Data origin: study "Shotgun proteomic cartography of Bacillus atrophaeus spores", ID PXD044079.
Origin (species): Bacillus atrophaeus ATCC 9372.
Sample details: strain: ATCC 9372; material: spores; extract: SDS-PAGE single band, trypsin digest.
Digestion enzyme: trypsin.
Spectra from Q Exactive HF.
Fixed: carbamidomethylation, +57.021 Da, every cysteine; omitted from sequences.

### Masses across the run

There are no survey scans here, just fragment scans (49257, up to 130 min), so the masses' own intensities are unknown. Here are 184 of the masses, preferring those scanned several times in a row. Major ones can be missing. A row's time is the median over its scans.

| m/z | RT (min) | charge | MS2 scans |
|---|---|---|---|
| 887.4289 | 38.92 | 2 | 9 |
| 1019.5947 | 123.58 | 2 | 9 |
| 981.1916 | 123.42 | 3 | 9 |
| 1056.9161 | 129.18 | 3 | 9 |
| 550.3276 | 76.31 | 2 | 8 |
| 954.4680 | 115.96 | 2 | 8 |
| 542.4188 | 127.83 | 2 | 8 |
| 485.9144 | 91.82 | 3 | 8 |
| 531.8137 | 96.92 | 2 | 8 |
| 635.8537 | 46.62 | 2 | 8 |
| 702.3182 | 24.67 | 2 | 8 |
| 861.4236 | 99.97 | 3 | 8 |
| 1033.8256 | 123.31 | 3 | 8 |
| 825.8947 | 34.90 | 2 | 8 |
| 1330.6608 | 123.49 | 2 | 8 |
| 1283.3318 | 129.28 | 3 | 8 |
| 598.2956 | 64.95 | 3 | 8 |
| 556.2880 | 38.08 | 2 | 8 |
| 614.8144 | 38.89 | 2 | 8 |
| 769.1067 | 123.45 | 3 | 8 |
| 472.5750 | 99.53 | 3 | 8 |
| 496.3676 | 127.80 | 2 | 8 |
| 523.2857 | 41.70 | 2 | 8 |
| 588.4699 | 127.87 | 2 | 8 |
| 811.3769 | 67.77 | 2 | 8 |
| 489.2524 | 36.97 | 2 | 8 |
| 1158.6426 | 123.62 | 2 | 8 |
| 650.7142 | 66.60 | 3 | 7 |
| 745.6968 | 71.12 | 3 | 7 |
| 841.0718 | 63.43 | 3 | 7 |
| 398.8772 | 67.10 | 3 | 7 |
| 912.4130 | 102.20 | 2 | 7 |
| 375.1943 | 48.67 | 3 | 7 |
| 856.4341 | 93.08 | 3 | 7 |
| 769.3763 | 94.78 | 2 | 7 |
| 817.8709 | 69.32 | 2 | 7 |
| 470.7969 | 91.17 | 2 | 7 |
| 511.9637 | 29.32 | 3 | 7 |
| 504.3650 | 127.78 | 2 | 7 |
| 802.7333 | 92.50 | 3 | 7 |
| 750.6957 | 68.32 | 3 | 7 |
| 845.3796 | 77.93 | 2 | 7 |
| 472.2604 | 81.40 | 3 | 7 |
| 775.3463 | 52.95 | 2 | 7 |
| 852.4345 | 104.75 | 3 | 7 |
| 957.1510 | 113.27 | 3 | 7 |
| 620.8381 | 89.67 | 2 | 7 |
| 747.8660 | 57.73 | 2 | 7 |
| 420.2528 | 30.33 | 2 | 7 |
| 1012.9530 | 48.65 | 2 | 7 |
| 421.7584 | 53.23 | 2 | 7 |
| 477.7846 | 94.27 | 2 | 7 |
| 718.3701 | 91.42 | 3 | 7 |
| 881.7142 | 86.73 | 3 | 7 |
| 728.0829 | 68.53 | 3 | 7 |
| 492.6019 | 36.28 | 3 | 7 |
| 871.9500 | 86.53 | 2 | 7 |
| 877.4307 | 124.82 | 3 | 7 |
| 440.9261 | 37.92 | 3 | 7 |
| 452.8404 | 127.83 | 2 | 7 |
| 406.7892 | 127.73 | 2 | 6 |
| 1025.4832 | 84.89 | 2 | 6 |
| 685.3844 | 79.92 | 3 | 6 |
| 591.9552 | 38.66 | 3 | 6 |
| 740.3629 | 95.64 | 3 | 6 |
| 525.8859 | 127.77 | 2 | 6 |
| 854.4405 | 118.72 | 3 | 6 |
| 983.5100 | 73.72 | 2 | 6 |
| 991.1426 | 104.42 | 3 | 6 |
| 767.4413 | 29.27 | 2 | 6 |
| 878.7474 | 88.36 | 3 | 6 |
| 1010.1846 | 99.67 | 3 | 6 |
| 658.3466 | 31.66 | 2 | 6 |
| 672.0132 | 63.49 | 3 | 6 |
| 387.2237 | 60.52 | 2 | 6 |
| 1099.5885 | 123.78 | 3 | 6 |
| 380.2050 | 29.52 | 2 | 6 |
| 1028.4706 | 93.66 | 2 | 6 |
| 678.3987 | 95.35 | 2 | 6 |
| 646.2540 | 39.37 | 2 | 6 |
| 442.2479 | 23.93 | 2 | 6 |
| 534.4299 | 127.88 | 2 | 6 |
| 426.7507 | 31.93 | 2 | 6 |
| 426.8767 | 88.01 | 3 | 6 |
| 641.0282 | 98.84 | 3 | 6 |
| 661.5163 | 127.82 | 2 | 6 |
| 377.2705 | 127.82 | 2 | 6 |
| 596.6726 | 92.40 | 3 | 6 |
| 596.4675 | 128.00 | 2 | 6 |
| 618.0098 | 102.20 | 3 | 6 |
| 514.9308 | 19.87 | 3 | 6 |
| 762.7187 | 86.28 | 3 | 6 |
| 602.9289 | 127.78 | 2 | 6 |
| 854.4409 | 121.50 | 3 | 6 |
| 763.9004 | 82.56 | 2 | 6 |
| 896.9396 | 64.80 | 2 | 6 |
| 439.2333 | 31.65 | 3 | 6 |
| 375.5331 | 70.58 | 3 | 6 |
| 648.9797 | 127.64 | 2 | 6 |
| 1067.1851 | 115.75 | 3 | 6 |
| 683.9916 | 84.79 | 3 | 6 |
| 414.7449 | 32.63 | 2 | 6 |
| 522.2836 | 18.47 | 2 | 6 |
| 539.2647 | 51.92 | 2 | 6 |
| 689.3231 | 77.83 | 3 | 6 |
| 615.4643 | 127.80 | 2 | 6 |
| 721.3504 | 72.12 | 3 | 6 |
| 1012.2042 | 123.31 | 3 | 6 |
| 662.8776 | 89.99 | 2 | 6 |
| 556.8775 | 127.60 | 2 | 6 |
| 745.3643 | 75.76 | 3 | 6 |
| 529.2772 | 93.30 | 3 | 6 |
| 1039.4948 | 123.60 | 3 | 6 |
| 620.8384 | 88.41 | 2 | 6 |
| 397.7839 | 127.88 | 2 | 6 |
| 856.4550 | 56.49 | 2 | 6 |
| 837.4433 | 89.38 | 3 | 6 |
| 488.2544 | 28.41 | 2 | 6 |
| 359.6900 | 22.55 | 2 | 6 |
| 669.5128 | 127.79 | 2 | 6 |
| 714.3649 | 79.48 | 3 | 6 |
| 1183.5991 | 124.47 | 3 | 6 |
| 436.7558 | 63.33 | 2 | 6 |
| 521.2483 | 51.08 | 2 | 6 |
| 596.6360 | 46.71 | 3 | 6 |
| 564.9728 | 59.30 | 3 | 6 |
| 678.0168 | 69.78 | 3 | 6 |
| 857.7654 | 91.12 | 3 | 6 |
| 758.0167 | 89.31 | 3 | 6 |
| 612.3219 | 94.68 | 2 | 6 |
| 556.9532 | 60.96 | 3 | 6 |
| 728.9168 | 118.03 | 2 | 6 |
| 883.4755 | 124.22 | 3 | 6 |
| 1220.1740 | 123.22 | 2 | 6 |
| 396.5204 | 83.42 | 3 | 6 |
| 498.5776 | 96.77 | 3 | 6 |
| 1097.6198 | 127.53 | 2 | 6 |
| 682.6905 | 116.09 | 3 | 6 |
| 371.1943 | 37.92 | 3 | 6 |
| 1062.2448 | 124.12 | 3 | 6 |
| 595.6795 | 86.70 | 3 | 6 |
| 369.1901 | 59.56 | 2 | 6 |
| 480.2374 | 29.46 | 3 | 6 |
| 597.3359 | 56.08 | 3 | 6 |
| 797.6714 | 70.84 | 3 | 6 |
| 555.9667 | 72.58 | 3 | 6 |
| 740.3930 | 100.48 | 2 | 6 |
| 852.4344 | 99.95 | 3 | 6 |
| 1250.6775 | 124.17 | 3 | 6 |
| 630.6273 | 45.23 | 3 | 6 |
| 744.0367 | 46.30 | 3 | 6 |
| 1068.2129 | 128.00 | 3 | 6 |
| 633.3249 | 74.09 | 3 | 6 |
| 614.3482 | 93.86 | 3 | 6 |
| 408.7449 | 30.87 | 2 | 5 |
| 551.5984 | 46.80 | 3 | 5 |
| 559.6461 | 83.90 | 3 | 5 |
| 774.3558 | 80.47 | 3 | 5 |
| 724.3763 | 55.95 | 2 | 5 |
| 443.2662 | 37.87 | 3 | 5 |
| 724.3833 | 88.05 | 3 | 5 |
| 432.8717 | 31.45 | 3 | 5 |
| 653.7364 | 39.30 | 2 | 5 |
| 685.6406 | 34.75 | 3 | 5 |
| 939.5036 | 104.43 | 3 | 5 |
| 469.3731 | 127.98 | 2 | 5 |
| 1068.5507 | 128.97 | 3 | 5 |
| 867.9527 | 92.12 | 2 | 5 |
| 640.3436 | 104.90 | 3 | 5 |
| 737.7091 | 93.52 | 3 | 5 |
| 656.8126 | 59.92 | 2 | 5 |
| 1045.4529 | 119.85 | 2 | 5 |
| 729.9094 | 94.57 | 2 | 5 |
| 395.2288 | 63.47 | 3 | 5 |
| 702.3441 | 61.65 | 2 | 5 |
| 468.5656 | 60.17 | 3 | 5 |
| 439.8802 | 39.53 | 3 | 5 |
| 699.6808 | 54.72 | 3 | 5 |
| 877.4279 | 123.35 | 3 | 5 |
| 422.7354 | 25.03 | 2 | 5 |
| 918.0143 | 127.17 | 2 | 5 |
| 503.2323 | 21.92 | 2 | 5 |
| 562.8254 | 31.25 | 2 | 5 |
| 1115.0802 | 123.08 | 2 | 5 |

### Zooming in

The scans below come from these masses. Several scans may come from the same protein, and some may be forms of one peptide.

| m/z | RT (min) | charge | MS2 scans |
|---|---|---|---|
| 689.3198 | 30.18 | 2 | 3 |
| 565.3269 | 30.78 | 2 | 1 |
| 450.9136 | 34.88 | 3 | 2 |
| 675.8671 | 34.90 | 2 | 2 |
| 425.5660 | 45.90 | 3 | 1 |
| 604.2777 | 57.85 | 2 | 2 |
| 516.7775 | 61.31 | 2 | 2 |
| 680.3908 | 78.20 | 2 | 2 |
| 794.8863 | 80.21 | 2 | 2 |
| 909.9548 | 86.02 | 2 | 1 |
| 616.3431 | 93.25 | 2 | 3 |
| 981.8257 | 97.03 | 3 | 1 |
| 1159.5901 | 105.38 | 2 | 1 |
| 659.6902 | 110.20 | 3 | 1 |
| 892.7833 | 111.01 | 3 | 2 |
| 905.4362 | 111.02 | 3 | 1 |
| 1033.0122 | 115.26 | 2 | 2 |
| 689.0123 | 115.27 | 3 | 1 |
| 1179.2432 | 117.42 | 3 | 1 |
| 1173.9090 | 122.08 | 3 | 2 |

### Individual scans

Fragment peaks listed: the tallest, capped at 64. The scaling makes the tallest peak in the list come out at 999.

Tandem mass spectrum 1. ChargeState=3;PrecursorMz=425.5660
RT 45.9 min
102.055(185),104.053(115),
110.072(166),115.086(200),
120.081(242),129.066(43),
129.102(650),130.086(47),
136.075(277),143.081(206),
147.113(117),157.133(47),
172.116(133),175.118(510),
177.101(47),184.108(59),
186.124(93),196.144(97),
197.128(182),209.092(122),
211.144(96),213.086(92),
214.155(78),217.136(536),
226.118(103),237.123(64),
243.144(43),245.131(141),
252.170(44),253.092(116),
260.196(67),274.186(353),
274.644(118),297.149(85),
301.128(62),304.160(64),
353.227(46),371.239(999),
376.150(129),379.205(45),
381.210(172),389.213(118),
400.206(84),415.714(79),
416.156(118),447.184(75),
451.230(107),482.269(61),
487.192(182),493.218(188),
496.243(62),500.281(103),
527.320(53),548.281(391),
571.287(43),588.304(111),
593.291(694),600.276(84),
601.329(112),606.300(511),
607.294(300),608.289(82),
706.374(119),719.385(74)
Proposed peptide: NKLGFNTEPVR, firm, 99%
From: Probable manganese-dependent inorganic pyrophosphatase (ppaC, A0ABM5M2X3)
Annotated peaks:
m/z 175.118: y1
m/z 274.186: y2
m/z 371.239: y3
m/z 186.124: y3 2+
m/z 500.281: y4
m/z 601.329: y5
m/z 243.144: b2
m/z 353.227: y3-H2O
m/z 482.269: y4-H2O
m/z 451.230: y8-H2O 2+
m/z 226.118: b2-NH3
m/z 379.205: b7-H2O 2+
m/z 102.055: imm. E
m/z 120.081: imm. F

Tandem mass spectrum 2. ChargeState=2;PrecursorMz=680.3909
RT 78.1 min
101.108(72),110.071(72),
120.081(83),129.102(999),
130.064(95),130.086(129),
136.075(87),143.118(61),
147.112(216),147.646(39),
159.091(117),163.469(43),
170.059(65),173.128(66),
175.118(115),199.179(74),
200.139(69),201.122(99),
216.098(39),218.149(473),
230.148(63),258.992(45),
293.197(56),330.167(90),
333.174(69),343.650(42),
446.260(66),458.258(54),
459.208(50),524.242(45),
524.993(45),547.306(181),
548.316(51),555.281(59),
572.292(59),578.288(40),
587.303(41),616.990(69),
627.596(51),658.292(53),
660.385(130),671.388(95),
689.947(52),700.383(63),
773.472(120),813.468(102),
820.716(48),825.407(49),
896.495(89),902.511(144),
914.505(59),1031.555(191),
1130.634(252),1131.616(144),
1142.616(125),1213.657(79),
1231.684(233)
Proposed peptide: KTVEELITLDAK, firm, 99%
From: Probable manganese-dependent inorganic pyrophosphatase (ppaC, A0ABM5M2X3)
Annotated peaks:
m/z 147.112: y1
m/z 218.149: y2
m/z 333.174: y3
m/z 446.260: y4
m/z 547.306: y5
m/z 660.385: y6
m/z 773.472: y7
m/z 902.511: y8
m/z 1031.555: y9
m/z 1130.634: y10
m/z 1231.684: y11
m/z 230.148: b2
m/z 458.258: b4
m/z 587.303: b5
m/z 700.383: b6
m/z 813.468: b7
m/z 914.505: b8
m/z 1142.616: b10
m/z 1213.657: b11
m/z 129.102: y1-H2O
m/z 130.086: y1-NH3
m/z 200.139: y2-H2O
m/z 201.122: y2-NH3
m/z 896.495: b8-H2O
m/z 101.108: a1
m/z 671.388: precursor-H2O 2+
m/z 330.167: int TVE
m/z 459.208: int TVEE

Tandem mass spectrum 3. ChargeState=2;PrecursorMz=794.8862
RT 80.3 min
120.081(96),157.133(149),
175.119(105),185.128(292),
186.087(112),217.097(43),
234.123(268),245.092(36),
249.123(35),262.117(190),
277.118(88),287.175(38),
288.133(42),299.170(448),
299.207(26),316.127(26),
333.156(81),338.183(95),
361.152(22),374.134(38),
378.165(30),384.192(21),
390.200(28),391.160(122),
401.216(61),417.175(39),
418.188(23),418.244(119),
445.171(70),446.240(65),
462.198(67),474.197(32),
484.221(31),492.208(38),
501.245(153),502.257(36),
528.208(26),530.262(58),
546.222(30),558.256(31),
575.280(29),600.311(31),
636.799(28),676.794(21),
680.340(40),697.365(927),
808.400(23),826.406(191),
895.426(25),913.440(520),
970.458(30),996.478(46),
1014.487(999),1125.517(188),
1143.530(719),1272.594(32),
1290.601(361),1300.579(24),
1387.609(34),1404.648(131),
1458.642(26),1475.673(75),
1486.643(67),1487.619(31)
Proposed peptide: IANFETSEPVYYR, firm, 99%
From: Probable manganese-dependent inorganic pyrophosphatase (ppaC, A0ABM5M2X3)
Annotated peaks:
m/z 175.119: y1
m/z 338.183: y2
m/z 501.245: y3
m/z 600.311: y4
m/z 697.365: y5
m/z 826.406: y6
m/z 913.440: y7
m/z 1014.487: y8
m/z 1143.530: y9
m/z 1290.601: y10
m/z 1404.648: y11
m/z 1475.673: y12
m/z 185.128: b2
m/z 299.170: b3
m/z 446.240: b4
m/z 575.280: b5
m/z 484.221: y3-NH3
m/z 680.340: y5-NH3
m/z 808.400: y6-H2O
m/z 895.426: y7-H2O
m/z 996.478: y8-H2O
m/z 1125.517: y9-H2O
m/z 1272.594: y10-H2O
m/z 636.799: y10-H2O 2+
m/z 1387.609: y11-NH3
m/z 1458.642: y12-NH3
m/z 558.256: b5-NH3
m/z 157.133: a2
m/z 418.244: a4
m/z 186.087: int AN
m/z 234.123: int NF-CO
m/z 249.123: int FE-CO
m/z 262.117: int NF
m/z 277.118: int FE
m/z 333.156: int ANF
m/z 378.165: int FET
m/z 391.160: int NFE
m/z 462.198: int ANFE
m/z 492.208: int NFET
m/z 120.081: imm. F

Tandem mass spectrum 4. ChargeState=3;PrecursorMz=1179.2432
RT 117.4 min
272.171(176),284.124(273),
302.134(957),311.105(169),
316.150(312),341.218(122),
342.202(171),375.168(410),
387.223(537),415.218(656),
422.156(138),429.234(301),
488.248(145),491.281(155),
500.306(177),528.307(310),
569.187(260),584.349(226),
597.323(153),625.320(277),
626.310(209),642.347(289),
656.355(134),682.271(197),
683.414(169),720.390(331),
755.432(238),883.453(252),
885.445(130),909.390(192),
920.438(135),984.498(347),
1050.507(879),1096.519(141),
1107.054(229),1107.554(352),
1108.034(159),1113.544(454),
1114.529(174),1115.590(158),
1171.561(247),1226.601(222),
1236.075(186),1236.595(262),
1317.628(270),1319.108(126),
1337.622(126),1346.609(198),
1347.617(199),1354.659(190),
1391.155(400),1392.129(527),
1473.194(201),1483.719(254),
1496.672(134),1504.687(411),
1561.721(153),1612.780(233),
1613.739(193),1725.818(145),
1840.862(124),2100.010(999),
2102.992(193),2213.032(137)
Proposed peptide: VSDLINIM[Oxidation]YEELPYNLEEQLETYTQKESK, firm, 99%
From: Pyruvate dehydrogenase E1 component subunit alpha (BATR1942_05060, A0ABN3Z841)
Annotated peaks:
m/z 491.281: y4
m/z 720.390: y6
m/z 883.453: y7
m/z 984.498: y8
m/z 1113.544: y9
m/z 1354.659: y11
m/z 1483.719: y12
m/z 1612.780: y13
m/z 920.438: y15 2+
m/z 2100.010: y17
m/z 1050.507: y17 2+
m/z 1107.054: y18 2+
m/z 1171.561: y19 2+
m/z 1236.075: y20 2+
m/z 1317.628: y21 2+
m/z 1391.155: y22 2+
m/z 1504.687: y24 2+
m/z 302.134: b3
m/z 415.218: b4
m/z 528.307: b5
m/z 642.347: b6
m/z 755.432: b7
m/z 1096.519: y9-NH3
m/z 284.124: b3-H2O
m/z 625.320: b6-NH3
m/z 885.445: b8-NH3
m/z 387.223: a4
m/z 500.306: a5
m/z 311.105: int M[Oxidation]Y
m/z 316.150: int SDL
m/z 341.218: int LIN
m/z 342.202: int DLI
m/z 375.168: int NIM[Oxidation]
m/z 422.156: int YEE
m/z 429.234: int SDLI
m/z 488.248: int LPYN
m/z 569.187: int M[Oxidation]YEE
m/z 1107.554: y18 2+ M+1

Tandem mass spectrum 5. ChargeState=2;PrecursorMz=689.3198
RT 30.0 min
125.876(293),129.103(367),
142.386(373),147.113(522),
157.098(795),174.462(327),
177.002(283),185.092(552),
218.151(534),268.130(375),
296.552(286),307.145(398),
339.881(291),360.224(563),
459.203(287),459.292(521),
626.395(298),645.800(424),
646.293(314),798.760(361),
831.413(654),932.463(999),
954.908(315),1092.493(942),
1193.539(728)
Proposed peptide: SPTCTEQDVAAAK, firm, 99%
From: Probable manganese-dependent inorganic pyrophosphatase (ppaC, A0ABM5M2X3)
Annotated peaks:
m/z 147.113: y1
m/z 218.151: y2
m/z 360.224: y4
m/z 459.292: y5
m/z 831.413: y8
m/z 932.463: y9
m/z 1092.493: y10
m/z 1193.539: y11
m/z 645.800: y12 2+
m/z 185.092: b2
m/z 129.103: y1-H2O
m/z 268.130: b3-H2O
m/z 157.098: a2

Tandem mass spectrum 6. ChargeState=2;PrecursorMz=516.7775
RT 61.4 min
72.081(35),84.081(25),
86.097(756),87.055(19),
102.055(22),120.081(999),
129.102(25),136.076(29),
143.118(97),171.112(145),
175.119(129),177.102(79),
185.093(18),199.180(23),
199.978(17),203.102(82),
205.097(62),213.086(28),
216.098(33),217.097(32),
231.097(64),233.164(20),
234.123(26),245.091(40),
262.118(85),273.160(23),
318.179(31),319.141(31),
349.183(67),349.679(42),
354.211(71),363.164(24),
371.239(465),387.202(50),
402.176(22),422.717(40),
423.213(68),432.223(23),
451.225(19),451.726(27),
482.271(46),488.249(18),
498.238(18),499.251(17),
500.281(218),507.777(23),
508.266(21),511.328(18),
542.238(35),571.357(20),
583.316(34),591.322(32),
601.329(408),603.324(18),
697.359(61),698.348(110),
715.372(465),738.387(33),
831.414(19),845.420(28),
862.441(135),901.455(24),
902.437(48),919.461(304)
Relative to scan 1, this peptide measures about 242.14 Da lighter. The peaks in common include that scan's y1, y3, y4 and y5.
Proposed peptide: LGFNTEPVR, firm, 99%
From: Probable manganese-dependent inorganic pyrophosphatase (ppaC, A0ABM5M2X3)
Annotated peaks:
m/z 175.119: y1
m/z 371.239: y3
m/z 500.281: y4
m/z 601.329: y5
m/z 715.372: y6
m/z 862.441: y7
m/z 919.461: y8
m/z 171.112: b2
m/z 318.179: b3
m/z 432.223: b4
m/z 354.211: y3-NH3
m/z 482.271: y4-H2O
m/z 583.316: y5-H2O
m/z 697.359: y6-H2O
m/z 698.348: y6-NH3
m/z 349.183: y6-H2O 2+
m/z 349.679: y6-NH3 2+
m/z 845.420: y7-NH3
m/z 422.717: y7-H2O 2+
m/z 423.213: y7-NH3 2+
m/z 901.455: y8-H2O
m/z 902.437: y8-NH3
m/z 451.225: y8-H2O 2+
m/z 451.726: y8-NH3 2+
m/z 143.118: a2
m/z 508.266: precursor-NH3 2+
m/z 177.102: int GF-CO
m/z 203.102: int TE-CO
m/z 205.097: int GF
m/z 213.086: int TE-H2O
m/z 216.098: int NT
m/z 231.097: int TE
m/z 234.123: int FN-CO
m/z 262.118: int FN
m/z 319.141: int GFN
m/z 363.164: int FNT
m/z 72.081: imm. V
m/z 86.097: imm. L/I
m/z 87.055: imm. N
m/z 102.055: imm. E
m/z 120.081: imm. F

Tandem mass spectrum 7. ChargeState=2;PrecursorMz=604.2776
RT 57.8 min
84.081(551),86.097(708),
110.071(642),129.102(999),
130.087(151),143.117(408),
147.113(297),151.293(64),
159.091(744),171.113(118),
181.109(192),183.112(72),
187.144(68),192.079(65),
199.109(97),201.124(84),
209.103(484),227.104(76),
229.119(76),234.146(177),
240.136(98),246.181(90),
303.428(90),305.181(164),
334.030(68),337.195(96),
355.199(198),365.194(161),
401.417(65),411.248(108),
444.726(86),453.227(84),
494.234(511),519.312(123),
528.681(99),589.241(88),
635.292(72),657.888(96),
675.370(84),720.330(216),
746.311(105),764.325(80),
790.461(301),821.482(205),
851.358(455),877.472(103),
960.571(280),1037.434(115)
Proposed peptide: GLWSEEEETK, firm, 99%
From: Pyruvate dehydrogenase E1 component subunit alpha (BATR1942_05060, A0ABN3Z841)
Annotated peaks:
m/z 147.113: y1
m/z 635.292: y5
m/z 764.325: y6
m/z 851.358: y7
m/z 1037.434: y8
m/z 171.113: b2
m/z 129.102: y1-H2O
m/z 130.087: y1-NH3
m/z 746.311: y6-H2O
m/z 143.117: a2
m/z 84.081: imm. K-NH3
m/z 86.097: imm. L/I
m/z 159.091: imm. W

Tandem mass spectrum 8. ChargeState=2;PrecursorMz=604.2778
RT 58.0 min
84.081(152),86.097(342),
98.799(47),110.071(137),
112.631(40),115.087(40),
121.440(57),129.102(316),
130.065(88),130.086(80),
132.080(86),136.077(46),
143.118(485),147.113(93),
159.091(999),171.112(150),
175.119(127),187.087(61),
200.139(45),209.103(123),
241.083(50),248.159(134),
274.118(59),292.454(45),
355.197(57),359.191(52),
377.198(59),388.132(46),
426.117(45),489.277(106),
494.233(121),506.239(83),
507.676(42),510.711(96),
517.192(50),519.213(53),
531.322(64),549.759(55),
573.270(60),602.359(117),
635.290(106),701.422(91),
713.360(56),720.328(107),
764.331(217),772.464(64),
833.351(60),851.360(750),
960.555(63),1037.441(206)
The same precursor as scan 7 and at about the same time. The peaks in common include that scan's b2, y1, y5, y6, y7 and y8.
Proposed peptide: GLWSEEEETK, firm, 99%
From: Pyruvate dehydrogenase E1 component subunit alpha (BATR1942_05060, A0ABN3Z841)
Annotated peaks:
m/z 147.113: y1
m/z 248.159: y2
m/z 377.198: y3
m/z 506.239: y4
m/z 635.290: y5
m/z 764.331: y6
m/z 851.360: y7
m/z 1037.441: y8
m/z 171.112: b2
m/z 573.270: b5
m/z 129.102: y1-H2O
m/z 130.086: y1-NH3
m/z 359.191: y3-H2O
m/z 833.351: y7-H2O
m/z 510.711: y8-NH3 2+
m/z 143.118: a2
m/z 274.118: int WS
m/z 388.132: int EEE
m/z 84.081: imm. K-NH3
m/z 86.097: imm. L/I
m/z 159.091: imm. W

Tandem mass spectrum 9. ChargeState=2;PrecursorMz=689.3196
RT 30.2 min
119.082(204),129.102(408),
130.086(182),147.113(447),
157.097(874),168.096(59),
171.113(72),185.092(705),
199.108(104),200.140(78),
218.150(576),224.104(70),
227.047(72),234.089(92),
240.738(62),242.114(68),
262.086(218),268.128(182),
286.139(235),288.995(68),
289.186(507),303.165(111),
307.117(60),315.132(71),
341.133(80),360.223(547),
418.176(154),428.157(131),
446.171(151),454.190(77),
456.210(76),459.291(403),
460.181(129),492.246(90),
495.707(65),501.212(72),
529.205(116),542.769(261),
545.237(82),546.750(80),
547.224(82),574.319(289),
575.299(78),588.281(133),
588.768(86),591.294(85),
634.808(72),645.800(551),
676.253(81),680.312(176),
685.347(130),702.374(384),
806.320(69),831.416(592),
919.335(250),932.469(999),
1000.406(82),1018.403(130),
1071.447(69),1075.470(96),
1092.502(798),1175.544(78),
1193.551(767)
The same precursor as scan 5 and at about the same time. The peaks in common include scan 5's y2, y4, y5, y8, y9, y10, y11 and y12 2+.
Proposed peptide: SPTCTEQDVAAAK, firm, 99%
From: Probable manganese-dependent inorganic pyrophosphatase (ppaC, A0ABM5M2X3)
Annotated peaks:
m/z 147.113: y1
m/z 218.150: y2
m/z 289.186: y3
m/z 360.223: y4
m/z 459.291: y5
m/z 574.319: y6
m/z 702.374: y7
m/z 831.416: y8
m/z 932.469: y9
m/z 1092.502: y10
m/z 546.750: y10 2+
m/z 1193.551: y11
m/z 645.800: y12 2+
m/z 185.092: b2
m/z 286.139: b3
m/z 446.171: b4
m/z 547.224: b5
m/z 676.253: b6
m/z 919.335: b8
m/z 1018.403: b9
m/z 129.102: y1-H2O
m/z 130.086: y1-NH3
m/z 200.140: y2-H2O
m/z 685.347: y7-NH3
m/z 1075.470: y10-NH3
m/z 1175.544: y11-H2O
m/z 588.281: y11-H2O 2+
m/z 588.768: y11-NH3 2+
m/z 268.128: b3-H2O
m/z 428.157: b4-H2O
m/z 529.205: b5-H2O
m/z 1000.406: b9-H2O
m/z 1071.447: b10-H2O
m/z 157.097: a2
m/z 418.176: a4
m/z 680.312: precursor-H2O 2+
m/z 171.113: int VA
m/z 199.108: int PT
m/z 234.089: int TC-CO
m/z 262.086: int TC

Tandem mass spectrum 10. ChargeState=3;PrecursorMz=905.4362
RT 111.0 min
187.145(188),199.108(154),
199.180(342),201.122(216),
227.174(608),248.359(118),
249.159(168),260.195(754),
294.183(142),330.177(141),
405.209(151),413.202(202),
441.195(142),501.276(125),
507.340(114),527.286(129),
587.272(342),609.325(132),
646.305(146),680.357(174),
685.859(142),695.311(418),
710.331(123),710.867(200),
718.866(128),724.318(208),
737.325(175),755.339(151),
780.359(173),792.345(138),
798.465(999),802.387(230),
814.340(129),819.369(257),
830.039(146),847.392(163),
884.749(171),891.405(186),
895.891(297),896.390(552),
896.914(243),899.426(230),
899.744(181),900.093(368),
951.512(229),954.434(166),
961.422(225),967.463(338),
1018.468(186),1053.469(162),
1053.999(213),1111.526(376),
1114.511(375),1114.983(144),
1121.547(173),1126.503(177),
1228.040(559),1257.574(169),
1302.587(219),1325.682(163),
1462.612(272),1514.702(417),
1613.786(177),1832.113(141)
Proposed peptide: ILIFGHQNPDTDTICSAIAYADLK with a potassium ion in place of a proton (+37.956 Da) (unlocalised), tentative, 40%
From: Probable manganese-dependent inorganic pyrophosphatase (ppaC, A0ABM5M2X3), if the peptide is right
Annotated peaks:
m/z 260.195: y2
m/z 609.325: y5
m/z 680.357: y6
m/z 951.512: y9
m/z 1111.526: y10
m/z 1325.682: y12
m/z 896.390: y16 2+
m/z 792.345: y21 3+
m/z 830.039: y22 3+
m/z 227.174: b2
m/z 587.272: b10 2+
m/z 695.311: b12 2+
m/z 802.387: b14 2+
m/z 961.422: b17 2+
m/z 1053.469: b19 2+
m/z 1228.040: b22 2+
m/z 1257.574: b11-NH3
m/z 737.325: b13-NH3 2+
m/z 1126.503: b20-NH3 2+
m/z 199.180: a2
m/z 899.426: precursor-H2O 3+
m/z 899.744: precursor-NH3 3+

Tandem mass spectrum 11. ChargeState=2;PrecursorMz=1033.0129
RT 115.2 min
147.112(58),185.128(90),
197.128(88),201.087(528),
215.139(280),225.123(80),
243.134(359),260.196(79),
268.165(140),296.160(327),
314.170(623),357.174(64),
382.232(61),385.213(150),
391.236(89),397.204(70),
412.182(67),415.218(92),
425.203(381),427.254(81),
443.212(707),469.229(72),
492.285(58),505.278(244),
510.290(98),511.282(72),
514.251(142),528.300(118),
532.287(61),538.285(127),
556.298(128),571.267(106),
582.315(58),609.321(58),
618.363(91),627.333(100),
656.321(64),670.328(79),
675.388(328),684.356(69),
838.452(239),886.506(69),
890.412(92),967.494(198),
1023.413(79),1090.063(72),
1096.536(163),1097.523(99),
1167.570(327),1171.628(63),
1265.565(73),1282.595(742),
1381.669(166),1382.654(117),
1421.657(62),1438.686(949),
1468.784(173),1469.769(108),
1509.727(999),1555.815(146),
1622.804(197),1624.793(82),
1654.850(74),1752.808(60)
Proposed peptide: ELAEIAGVDAEEYGLNMLK, firm, 99%
From: Probable manganese-dependent inorganic pyrophosphatase (ppaC, A0ABM5M2X3)
Annotated peaks:
m/z 147.112: y1
m/z 260.196: y2
m/z 391.236: y3
m/z 505.278: y4
m/z 618.363: y5
m/z 675.388: y6
m/z 838.452: y7
m/z 967.494: y8
m/z 1096.536: y9
m/z 1167.570: y10
m/z 1282.595: y11
m/z 1381.669: y12
m/z 1438.686: y13
m/z 1509.727: y14
m/z 1622.804: y15
m/z 243.134: b2
m/z 314.170: b3
m/z 443.212: b4
m/z 556.298: b5
m/z 627.333: b6
m/z 684.356: b7
m/z 1265.565: y11-NH3
m/z 1421.657: y13-NH3
m/z 225.123: b2-H2O
m/z 296.160: b3-H2O
m/z 425.203: b4-H2O
m/z 538.285: b5-H2O
m/z 609.321: b6-H2O
m/z 215.139: a2
m/z 415.218: a4
m/z 528.300: a5
m/z 185.128: int LA
m/z 201.087: int AE
m/z 427.254: int LAEI

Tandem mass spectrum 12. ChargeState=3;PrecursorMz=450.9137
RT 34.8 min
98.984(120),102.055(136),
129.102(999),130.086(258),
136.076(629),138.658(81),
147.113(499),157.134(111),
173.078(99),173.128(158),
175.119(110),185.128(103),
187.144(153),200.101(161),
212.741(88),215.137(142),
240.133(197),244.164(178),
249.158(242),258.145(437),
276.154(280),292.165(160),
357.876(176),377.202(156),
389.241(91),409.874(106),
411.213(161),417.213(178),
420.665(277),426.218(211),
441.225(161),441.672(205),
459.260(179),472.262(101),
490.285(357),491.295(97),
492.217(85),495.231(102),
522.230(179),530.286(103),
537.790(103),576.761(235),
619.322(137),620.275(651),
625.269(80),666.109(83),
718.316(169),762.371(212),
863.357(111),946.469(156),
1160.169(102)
Proposed peptide: LYKENNVTIEK, firm, 99%
From: Probable manganese-dependent inorganic pyrophosphatase (ppaC, A0ABM5M2X3)
Annotated peaks:
m/z 147.113: y1
m/z 276.154: y2
m/z 389.241: y3
m/z 490.285: y4
m/z 946.469: y8
m/z 537.790: y9 2+
m/z 619.322: y10 2+
m/z 762.371: b6
m/z 129.102: y1-H2O
m/z 130.086: y1-NH3
m/z 258.145: y2-H2O
m/z 249.158: a2
m/z 102.055: imm. E
m/z 136.076: imm. Y

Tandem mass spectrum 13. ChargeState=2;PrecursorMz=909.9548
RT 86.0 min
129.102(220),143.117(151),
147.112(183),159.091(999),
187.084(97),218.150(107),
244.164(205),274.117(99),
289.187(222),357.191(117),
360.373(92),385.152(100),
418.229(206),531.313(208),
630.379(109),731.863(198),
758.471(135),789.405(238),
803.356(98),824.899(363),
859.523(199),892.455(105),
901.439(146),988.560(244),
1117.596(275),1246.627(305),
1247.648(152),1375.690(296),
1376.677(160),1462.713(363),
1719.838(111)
Relative to scan 8, this peptide measures about 611.35 Da heavier. Recurring here: that scan's y1. Moved by the same mass: that scan's y2 to 859.523 (y8 here), y3 to 988.560 (y9 here), y4 to 1117.596 (y10 here), y6 to 1375.690 (y12 here), y7 to 1462.713 (y13 here).
Proposed peptide: GLWSEEEETKVIEAAK, good, 90%
From: Pyruvate dehydrogenase E1 component subunit alpha (BATR1942_05060, A0ABN3Z841)
Annotated peaks:
m/z 147.112: y1
m/z 218.150: y2
m/z 289.187: y3
m/z 418.229: y4
m/z 531.313: y5
m/z 630.379: y6
m/z 758.471: y7
m/z 859.523: y8
m/z 988.560: y9
m/z 1117.596: y10
m/z 1375.690: y12
m/z 1462.713: y13
m/z 731.863: y13 2+
m/z 824.899: y14 2+
m/z 357.191: b3
m/z 129.102: y1-H2O
m/z 143.117: a2
m/z 901.439: precursor-NH3 2+
m/z 274.117: int WS
m/z 159.091: imm. W

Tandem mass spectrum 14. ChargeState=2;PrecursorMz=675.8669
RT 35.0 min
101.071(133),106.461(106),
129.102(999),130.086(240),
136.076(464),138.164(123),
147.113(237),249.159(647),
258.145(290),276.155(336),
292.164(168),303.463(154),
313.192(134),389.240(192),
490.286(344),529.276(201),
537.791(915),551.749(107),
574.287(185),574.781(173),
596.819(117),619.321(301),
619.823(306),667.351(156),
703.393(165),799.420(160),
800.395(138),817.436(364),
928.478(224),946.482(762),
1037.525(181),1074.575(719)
Same neutral mass as scan 12, at another charge and at about the same time. The peaks in common include scan 12's y1, y2, y3, y4, y8, y9 2+ and y10 2+.
Proposed peptide: LYKENNVTIEK, firm, 99%
From: Probable manganese-dependent inorganic pyrophosphatase (ppaC, A0ABM5M2X3)
Annotated peaks:
m/z 147.113: y1
m/z 276.155: y2
m/z 389.240: y3
m/z 490.286: y4
m/z 703.393: y6
m/z 817.436: y7
m/z 946.482: y8
m/z 1074.575: y9
m/z 537.791: y9 2+
m/z 619.321: y10 2+
m/z 129.102: y1-H2O
m/z 130.086: y1-NH3
m/z 258.145: y2-H2O
m/z 928.478: y8-H2O
m/z 529.276: y9-NH3 2+
m/z 249.159: a2
m/z 667.351: precursor-NH3 2+
m/z 292.164: int YK
m/z 136.076: imm. Y
m/z 619.823: y10 2+ M+1

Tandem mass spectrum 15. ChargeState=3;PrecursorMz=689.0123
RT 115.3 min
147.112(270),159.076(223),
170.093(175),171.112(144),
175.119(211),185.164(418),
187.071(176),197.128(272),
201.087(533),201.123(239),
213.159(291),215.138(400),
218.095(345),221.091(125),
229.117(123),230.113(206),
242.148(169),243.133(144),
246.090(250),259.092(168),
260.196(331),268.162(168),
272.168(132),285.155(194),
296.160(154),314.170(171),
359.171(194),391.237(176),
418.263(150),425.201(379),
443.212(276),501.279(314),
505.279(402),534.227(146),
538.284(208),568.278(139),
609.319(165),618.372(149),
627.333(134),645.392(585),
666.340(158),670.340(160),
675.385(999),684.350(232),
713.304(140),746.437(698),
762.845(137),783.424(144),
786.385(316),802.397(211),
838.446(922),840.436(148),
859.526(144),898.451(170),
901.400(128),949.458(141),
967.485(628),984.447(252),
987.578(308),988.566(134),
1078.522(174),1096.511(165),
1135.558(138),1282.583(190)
The same neutral mass as scan 11, in a different charge state and at about the same time. Shared peaks include scan 11's y1, y2, y3, y4, y6, y7, y8 and y11.
Proposed peptide: ELAEIAGVDAEEYGLNMLK, firm, 99%
From: Probable manganese-dependent inorganic pyrophosphatase (ppaC, A0ABM5M2X3)
Annotated peaks:
m/z 147.112: y1
m/z 260.196: y2
m/z 391.237: y3
m/z 505.279: y4
m/z 675.385: y6
m/z 838.446: y7
m/z 967.485: y8
m/z 1282.583: y11
m/z 243.133: b2
m/z 314.170: b3
m/z 443.212: b4
m/z 627.333: b6
m/z 684.350: b7
m/z 783.424: b8
m/z 898.451: b9
m/z 1078.522: y9-H2O
m/z 296.160: b3-H2O
m/z 425.201: b4-H2O
m/z 538.284: b5-H2O
m/z 609.319: b6-H2O
m/z 666.340: b7-H2O
m/z 215.138: a2
m/z 159.076: int DA-CO
m/z 171.112: int GL
m/z 187.071: int DA
m/z 201.087: int AE
m/z 218.095: int NM-CO
m/z 221.091: int YG
m/z 242.148: int IAG
m/z 246.090: int NM
m/z 259.092: int EE
m/z 285.155: int GLN
m/z 359.171: int LNM

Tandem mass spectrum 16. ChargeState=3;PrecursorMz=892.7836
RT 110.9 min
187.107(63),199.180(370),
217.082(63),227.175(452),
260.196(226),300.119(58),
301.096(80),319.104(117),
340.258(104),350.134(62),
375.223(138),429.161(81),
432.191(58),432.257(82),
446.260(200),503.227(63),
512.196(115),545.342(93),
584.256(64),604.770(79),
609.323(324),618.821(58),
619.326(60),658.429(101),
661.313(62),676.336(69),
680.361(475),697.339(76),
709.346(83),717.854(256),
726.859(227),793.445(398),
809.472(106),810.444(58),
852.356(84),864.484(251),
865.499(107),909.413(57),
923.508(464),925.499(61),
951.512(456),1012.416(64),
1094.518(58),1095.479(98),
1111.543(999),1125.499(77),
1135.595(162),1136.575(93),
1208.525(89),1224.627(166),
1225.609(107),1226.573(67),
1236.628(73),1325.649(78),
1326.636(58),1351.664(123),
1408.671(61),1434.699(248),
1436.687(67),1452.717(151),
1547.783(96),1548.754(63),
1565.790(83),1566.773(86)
Proposed peptide: ILIFGHQNPDTDTICSAIAYADLK, firm, 99%
From: Probable manganese-dependent inorganic pyrophosphatase (ppaC, A0ABM5M2X3)
Annotated peaks:
m/z 260.196: y2
m/z 375.223: y3
m/z 446.260: y4
m/z 609.323: y5
m/z 680.361: y6
m/z 793.445: y7
m/z 864.484: y8
m/z 951.512: y9
m/z 1111.543: y10
m/z 1224.627: y11
m/z 227.175: b2
m/z 340.258: b3
m/z 809.472: b7
m/z 923.508: b8
m/z 1135.595: b10
m/z 1236.628: b11
m/z 618.821: b11 2+
m/z 1351.664: b12
m/z 676.336: b12 2+
m/z 1452.717: b13
m/z 726.859: b13 2+
m/z 1565.790: b14
m/z 1094.518: y10-NH3
m/z 1434.699: b13-H2O
m/z 717.854: b13-H2O 2+
m/z 1547.783: b14-H2O
m/z 1548.754: b14-NH3
m/z 199.180: a2
m/z 217.082: int DT
m/z 301.096: int CSA-H2O
m/z 319.104: int CSA
m/z 350.134: int YAD
m/z 429.161: int PDTD
m/z 432.191: int ICSA
m/z 619.326: b11 2+ M+1

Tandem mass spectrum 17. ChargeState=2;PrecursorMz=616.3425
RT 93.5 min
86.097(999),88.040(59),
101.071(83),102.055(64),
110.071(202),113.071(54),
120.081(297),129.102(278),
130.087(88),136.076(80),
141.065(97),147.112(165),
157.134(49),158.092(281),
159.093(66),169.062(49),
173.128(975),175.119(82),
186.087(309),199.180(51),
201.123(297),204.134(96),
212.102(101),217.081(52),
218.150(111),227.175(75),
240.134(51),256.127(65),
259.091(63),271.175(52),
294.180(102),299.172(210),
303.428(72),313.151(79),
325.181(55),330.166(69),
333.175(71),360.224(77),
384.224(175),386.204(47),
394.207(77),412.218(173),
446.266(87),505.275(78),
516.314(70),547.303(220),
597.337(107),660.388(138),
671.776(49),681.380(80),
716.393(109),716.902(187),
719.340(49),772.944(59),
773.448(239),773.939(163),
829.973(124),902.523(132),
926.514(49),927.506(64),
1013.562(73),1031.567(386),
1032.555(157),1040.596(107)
Against scan 2, the neutral mass is about 128.10 Da lighter. Recurring here: that scan's y1, y2, y3, y4, y5, y6, y8 and y9. Shifted by that mass: that scan's b4 to 330.166 (b3 here).
Proposed peptide: TVEELITLDAK, firm, 99%
From: Probable manganese-dependent inorganic pyrophosphatase (ppaC, A0ABM5M2X3)
Annotated peaks:
m/z 147.112: y1
m/z 218.150: y2
m/z 333.175: y3
m/z 446.266: y4
m/z 547.303: y5
m/z 660.388: y6
m/z 902.523: y8
m/z 1031.567: y9
m/z 201.123: b2
m/z 330.166: b3
m/z 129.102: y1-H2O
m/z 130.087: y1-NH3
m/z 1013.562: y9-H2O
m/z 173.128: a2
m/z 199.180: int LI-CO
m/z 227.175: int LI
m/z 259.091: int EE
m/z 86.097: imm. L/I
m/z 88.040: imm. D
m/z 102.055: imm. E

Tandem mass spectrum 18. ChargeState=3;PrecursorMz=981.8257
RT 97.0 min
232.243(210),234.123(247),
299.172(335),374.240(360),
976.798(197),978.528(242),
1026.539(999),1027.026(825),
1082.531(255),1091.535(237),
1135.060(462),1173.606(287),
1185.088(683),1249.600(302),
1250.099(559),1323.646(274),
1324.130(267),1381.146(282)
Proposed peptide: IANFETSEPVYYRAEPVGCTATILNK, tentative, 60%
From: Probable manganese-dependent inorganic pyrophosphatase (ppaC, A0ABM5M2X3), if the peptide is right
Annotated peaks:
m/z 374.240: y3
m/z 1173.606: y11
m/z 1026.539: y18 2+
m/z 1185.088: y21 2+
m/z 1249.600: y22 2+
m/z 299.172: b3
m/z 1082.531: y19-NH3 2+
m/z 1250.099: y22 2+ M+1

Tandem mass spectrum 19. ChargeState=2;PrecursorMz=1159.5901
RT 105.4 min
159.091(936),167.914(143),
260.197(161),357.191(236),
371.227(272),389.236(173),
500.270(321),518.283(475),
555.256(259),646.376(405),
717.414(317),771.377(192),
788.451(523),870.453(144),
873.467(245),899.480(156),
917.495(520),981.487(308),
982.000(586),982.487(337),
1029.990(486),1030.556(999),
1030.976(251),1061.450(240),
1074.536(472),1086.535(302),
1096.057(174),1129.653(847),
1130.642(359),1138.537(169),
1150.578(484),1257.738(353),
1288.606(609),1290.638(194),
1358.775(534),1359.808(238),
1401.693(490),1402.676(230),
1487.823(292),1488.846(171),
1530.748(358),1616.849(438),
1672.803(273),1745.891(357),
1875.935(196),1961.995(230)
Relative to scan 13, this peptide measures about 499.27 Da heavier. The peaks in common include that scan's b3. Shifted by that mass: scan 13's y1 to 646.376 (y5 here), y2 to 717.414 (y6 here), y3 to 788.451 (y7 here), y4 to 917.495 (y8 here), y6 to 1129.653 (y10 here).
Proposed peptide: GLWSEEEETKVIEAAKEEIK, firm, 99%
From: Pyruvate dehydrogenase E1 component subunit alpha (BATR1942_05060, A0ABN3Z841)
Annotated peaks:
m/z 260.197: y2
m/z 389.236: y3
m/z 518.283: y4
m/z 646.376: y5
m/z 717.414: y6
m/z 788.451: y7
m/z 917.495: y8
m/z 1129.653: y10
m/z 1257.738: y11
m/z 1358.775: y12
m/z 1487.823: y13
m/z 1616.849: y14
m/z 1745.891: y15
m/z 873.467: y15 2+
m/z 1961.995: y17
m/z 981.487: y17 2+
m/z 1074.536: y18 2+
m/z 357.191: b3
m/z 1061.450: b9
m/z 1288.606: b11
m/z 1401.693: b12
m/z 1530.748: b13
m/z 1672.803: b15
m/z 1029.990: b18 2+
m/z 1086.535: b19 2+
m/z 371.227: y3-H2O
m/z 500.270: y4-H2O
m/z 899.480: y8-H2O
m/z 555.256: b5-H2O
m/z 1150.578: precursor-H2O 2+
m/z 159.091: imm. W

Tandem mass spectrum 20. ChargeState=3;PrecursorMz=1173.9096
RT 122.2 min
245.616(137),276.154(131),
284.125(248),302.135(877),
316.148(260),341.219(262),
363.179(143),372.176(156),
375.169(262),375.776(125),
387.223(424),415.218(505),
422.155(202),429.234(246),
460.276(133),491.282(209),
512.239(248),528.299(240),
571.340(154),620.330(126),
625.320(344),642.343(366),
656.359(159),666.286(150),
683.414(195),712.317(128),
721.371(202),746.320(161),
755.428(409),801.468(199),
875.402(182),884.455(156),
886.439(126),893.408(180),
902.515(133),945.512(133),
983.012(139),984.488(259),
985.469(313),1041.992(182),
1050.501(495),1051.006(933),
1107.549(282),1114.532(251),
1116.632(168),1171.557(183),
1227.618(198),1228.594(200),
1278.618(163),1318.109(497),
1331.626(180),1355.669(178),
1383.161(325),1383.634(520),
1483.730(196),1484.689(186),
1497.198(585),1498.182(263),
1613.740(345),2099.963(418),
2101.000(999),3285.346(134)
Against scan 4, this peptide measures about 16.00 Da lighter. Recurring here: that scan's b5, b6, b7, y4, y8, y12, y17 2+ and y19 2+. Moved by the same mass, divided by the ion's charge: scan 4's y22 2+ to 1383.161.
Proposed peptide: VSDLINIMYEELPYNLEEQLETYTQKESK, good, 90%
From: Pyruvate dehydrogenase E1 component subunit alpha (BATR1942_05060, A0ABN3Z841)
Annotated peaks:
m/z 491.282: y4
m/z 984.488: y8
m/z 1483.730: y12
m/z 1050.501: y17 2+
m/z 1171.557: y19 2+
m/z 1383.161: y22 2+
m/z 302.135: b3
m/z 415.218: b4
m/z 528.299: b5
m/z 642.343: b6
m/z 755.428: b7
m/z 1041.992: y17-NH3 2+
m/z 284.125: b3-H2O
m/z 625.320: b6-NH3
m/z 387.223: a4
m/z 316.148: int SDL
m/z 341.219: int LIN
m/z 372.176: int EEL
m/z 422.155: int YEE
m/z 429.234: int SDLI
m/z 1051.006: y17 2+ M+1

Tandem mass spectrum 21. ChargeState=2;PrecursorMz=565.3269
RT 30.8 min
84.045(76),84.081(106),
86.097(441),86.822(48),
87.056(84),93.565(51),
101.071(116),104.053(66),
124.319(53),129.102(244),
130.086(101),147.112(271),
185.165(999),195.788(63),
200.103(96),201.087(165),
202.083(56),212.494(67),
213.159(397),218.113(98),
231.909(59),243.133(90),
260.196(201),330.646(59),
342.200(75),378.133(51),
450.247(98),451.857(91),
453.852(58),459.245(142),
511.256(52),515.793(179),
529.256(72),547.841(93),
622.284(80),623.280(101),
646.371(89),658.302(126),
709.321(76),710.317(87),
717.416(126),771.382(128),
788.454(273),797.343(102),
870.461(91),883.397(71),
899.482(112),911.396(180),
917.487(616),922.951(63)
Against scan 19, the neutral mass is about 1188.53 Da lighter. Shared peaks include that scan's y2, y5, y6, y7 and y8.
Proposed peptide: VIEAAKEEIK, firm, 99%
From: Pyruvate dehydrogenase E1 component subunit alpha (BATR1942_05060, A0ABN3Z841)
Annotated peaks:
m/z 147.112: y1
m/z 260.196: y2
m/z 646.371: y5
m/z 717.416: y6
m/z 788.454: y7
m/z 917.487: y8
m/z 459.245: y8 2+
m/z 515.793: y9 2+
m/z 213.159: b2
m/z 342.200: b3
m/z 870.461: b8
m/z 129.102: y1-H2O
m/z 130.086: y1-NH3
m/z 899.482: y8-H2O
m/z 450.247: y8-H2O 2+
m/z 185.165: a2
m/z 201.087: int EA
m/z 243.133: int IE
m/z 84.045: imm. E-H2O
m/z 84.081: imm. K-NH3
m/z 86.097: imm. L/I

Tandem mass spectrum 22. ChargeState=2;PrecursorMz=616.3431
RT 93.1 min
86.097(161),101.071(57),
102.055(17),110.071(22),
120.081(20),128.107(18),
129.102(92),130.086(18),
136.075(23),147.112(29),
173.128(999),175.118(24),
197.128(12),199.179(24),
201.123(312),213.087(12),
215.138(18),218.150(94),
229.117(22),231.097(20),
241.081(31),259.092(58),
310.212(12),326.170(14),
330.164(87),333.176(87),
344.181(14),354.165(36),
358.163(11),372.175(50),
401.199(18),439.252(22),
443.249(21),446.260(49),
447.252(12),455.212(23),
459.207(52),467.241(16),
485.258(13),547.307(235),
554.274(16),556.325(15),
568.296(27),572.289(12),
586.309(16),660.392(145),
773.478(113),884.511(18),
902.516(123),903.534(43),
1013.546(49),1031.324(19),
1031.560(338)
Same precursor as scan 17 and at about the same time. Shared peaks include scan 17's y1, y2, y3, y4, y5, y6, y8 and y9.
Proposed peptide: TVEELITLDAK, firm, 99%
From: Probable manganese-dependent inorganic pyrophosphatase (ppaC, A0ABM5M2X3)
Annotated peaks:
m/z 147.112: y1
m/z 218.150: y2
m/z 333.176: y3
m/z 446.260: y4
m/z 547.307: y5
m/z 660.392: y6
m/z 773.478: y7
m/z 902.516: y8
m/z 1031.560: y9
m/z 201.123: b2
m/z 330.164: b3
m/z 459.207: b4
m/z 572.289: b5
m/z 129.102: y1-H2O
m/z 130.086: y1-NH3
m/z 884.511: y8-H2O
m/z 443.249: y8-NH3 2+
m/z 1013.546: y9-H2O
m/z 173.128: a2
m/z 197.128: int IT-H2O
m/z 215.138: int IT
m/z 229.117: int VE
m/z 231.097: int EE-CO
m/z 241.081: int EE-H2O
m/z 259.092: int EE
m/z 354.165: int EEL-H2O
m/z 358.163: int VEE
m/z 372.175: int EEL
m/z 401.199: int TLDA
m/z 485.258: int EELI
m/z 86.097: imm. L/I
m/z 102.055: imm. E

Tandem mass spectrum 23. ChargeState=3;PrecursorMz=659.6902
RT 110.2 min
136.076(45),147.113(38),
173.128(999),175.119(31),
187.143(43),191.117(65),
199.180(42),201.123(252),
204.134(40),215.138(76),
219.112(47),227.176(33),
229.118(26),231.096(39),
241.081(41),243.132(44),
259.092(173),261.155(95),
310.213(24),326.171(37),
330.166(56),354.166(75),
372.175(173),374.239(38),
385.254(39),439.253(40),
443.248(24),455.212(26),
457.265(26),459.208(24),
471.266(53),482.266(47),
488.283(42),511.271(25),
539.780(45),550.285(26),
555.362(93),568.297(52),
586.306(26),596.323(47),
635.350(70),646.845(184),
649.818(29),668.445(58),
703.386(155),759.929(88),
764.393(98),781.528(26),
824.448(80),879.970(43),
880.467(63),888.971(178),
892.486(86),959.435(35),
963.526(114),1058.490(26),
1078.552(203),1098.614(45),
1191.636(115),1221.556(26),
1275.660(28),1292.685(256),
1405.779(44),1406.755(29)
Against scan 22, this peptide measures about 745.38 Da heavier. The peaks in common include that scan's b2, b3, b4 and y1. Shifted by that mass: that scan's y2 to 963.526 (y9 here), y3 to 1078.552 (y10 here), y4 to 1191.636 (y11 here), y5 to 1292.685 (y12 here), y6 to 1405.779 (y13 here).
Proposed peptide: TVEELITLDAKEFNLGGK, firm, 99%
From: Probable manganese-dependent inorganic pyrophosphatase (ppaC, A0ABM5M2X3)
Annotated peaks:
m/z 147.113: y1
m/z 204.134: y2
m/z 261.155: y3
m/z 374.239: y4
m/z 488.283: y5
m/z 635.350: y6
m/z 764.393: y7
m/z 892.486: y8
m/z 963.526: y9
m/z 482.266: y9 2+
m/z 1078.552: y10
m/z 539.780: y10 2+
m/z 1191.636: y11
m/z 596.323: y11 2+
m/z 1292.685: y12
m/z 646.845: y12 2+
m/z 1405.779: y13
m/z 703.386: y13 2+
m/z 759.929: y14 2+
m/z 824.448: y15 2+
m/z 888.971: y16 2+
m/z 201.123: b2
m/z 330.166: b3
m/z 459.208: b4
m/z 1275.660: y12-NH3
m/z 879.970: y16-H2O 2+
m/z 173.128: a2
m/z 187.143: int IT-CO
m/z 199.180: int LI-CO
m/z 215.138: int IT
m/z 227.176: int LI
m/z 229.118: int VE
m/z 231.096: int EE-CO
m/z 241.081: int EE-H2O
m/z 243.132: int EL
m/z 259.092: int EE
m/z 354.166: int EEL-H2O
m/z 372.175: int EEL
m/z 443.248: int ITLD
m/z 457.265: int ELIT
m/z 880.467: y16-H2O 2+ M+1
Further peaks fit a co-eluting peptide: FADSDLIGLPIR, charge 2, m/z 658.86; its peaks: y1 175.119, b2 219.112, y3 385.254, y5 555.362, y6 668.445, y7 781.528, y10 1098.614

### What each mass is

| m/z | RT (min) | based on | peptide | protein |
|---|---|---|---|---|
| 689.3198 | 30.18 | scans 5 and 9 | SPTCTEQDVAAAK | ppaC |
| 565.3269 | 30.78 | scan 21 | VIEAAKEEIK | Pyruvate dehydrogenase E1 component subunit alpha (A0ABN3Z841) |
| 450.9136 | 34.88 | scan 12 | LYKENNVTIEK | ppaC |
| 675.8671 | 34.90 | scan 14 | LYKENNVTIEK | ppaC |
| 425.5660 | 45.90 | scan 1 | NKLGFNTEPVR | ppaC |
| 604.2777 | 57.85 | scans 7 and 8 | GLWSEEEETK | Pyruvate dehydrogenase E1 component subunit alpha (A0ABN3Z841) |
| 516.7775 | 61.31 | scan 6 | LGFNTEPVR | ppaC |
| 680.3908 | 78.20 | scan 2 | KTVEELITLDAK | ppaC |
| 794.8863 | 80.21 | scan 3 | IANFETSEPVYYR | ppaC |
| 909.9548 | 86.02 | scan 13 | GLWSEEEETKVIEAAK | Pyruvate dehydrogenase E1 component subunit alpha (A0ABN3Z841) |
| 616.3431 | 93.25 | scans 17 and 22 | TVEELITLDAK | ppaC |
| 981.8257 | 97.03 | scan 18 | IANFETSEPVYYRAEPVGCTATILNK (uncertain) | ppaC, if the peptide is right |
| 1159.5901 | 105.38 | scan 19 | GLWSEEEETKVIEAAKEEIK | Pyruvate dehydrogenase E1 component subunit alpha (A0ABN3Z841) |
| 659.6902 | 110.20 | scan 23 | TVEELITLDAKEFNLGGK | ppaC |
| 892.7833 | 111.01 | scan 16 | ILIFGHQNPDTDTICSAIAYADLK | ppaC |
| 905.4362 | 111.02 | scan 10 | ILIFGHQNPDTDTICSAIAYADLK with a potassium ion in place of a proton (+37.956 Da) (unlocalised) (only a guess) | ppaC, if the peptide is right |
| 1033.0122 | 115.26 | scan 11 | ELAEIAGVDAEEYGLNMLK | ppaC |
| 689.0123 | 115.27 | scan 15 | ELAEIAGVDAEEYGLNMLK | ppaC |
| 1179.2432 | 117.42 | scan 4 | VSDLINIM[Oxidation]YEELPYNLEEQLETYTQKESK | Pyruvate dehydrogenase E1 component subunit alpha (A0ABN3Z841) |
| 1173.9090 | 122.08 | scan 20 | VSDLINIMYEELPYNLEEQLETYTQKESK | Pyruvate dehydrogenase E1 component subunit alpha (A0ABN3Z841) |

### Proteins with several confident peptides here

- Scans 1, 2, 3, 5, 6, 9, 11, 12, 14, 15, 16, 17, 22 and 23: 10 peptides of Probable manganese-dependent inorganic pyrophosphatase (ppaC, A0ABM5M2X3). These scans cover residues 4-38, 100-112, 126-136, 155-186 and 194-212 of its 309 residues. Scans 10 and 18 may belong here too.
- Scans 4, 7, 8, 13, 19, 20 and 21: 5 peptides of Pyruvate dehydrogenase E1 component subunit alpha (BATR1942_05060, A0ABN3Z841). These scans cover residues 310-329 and 343-371 of its 371 residues.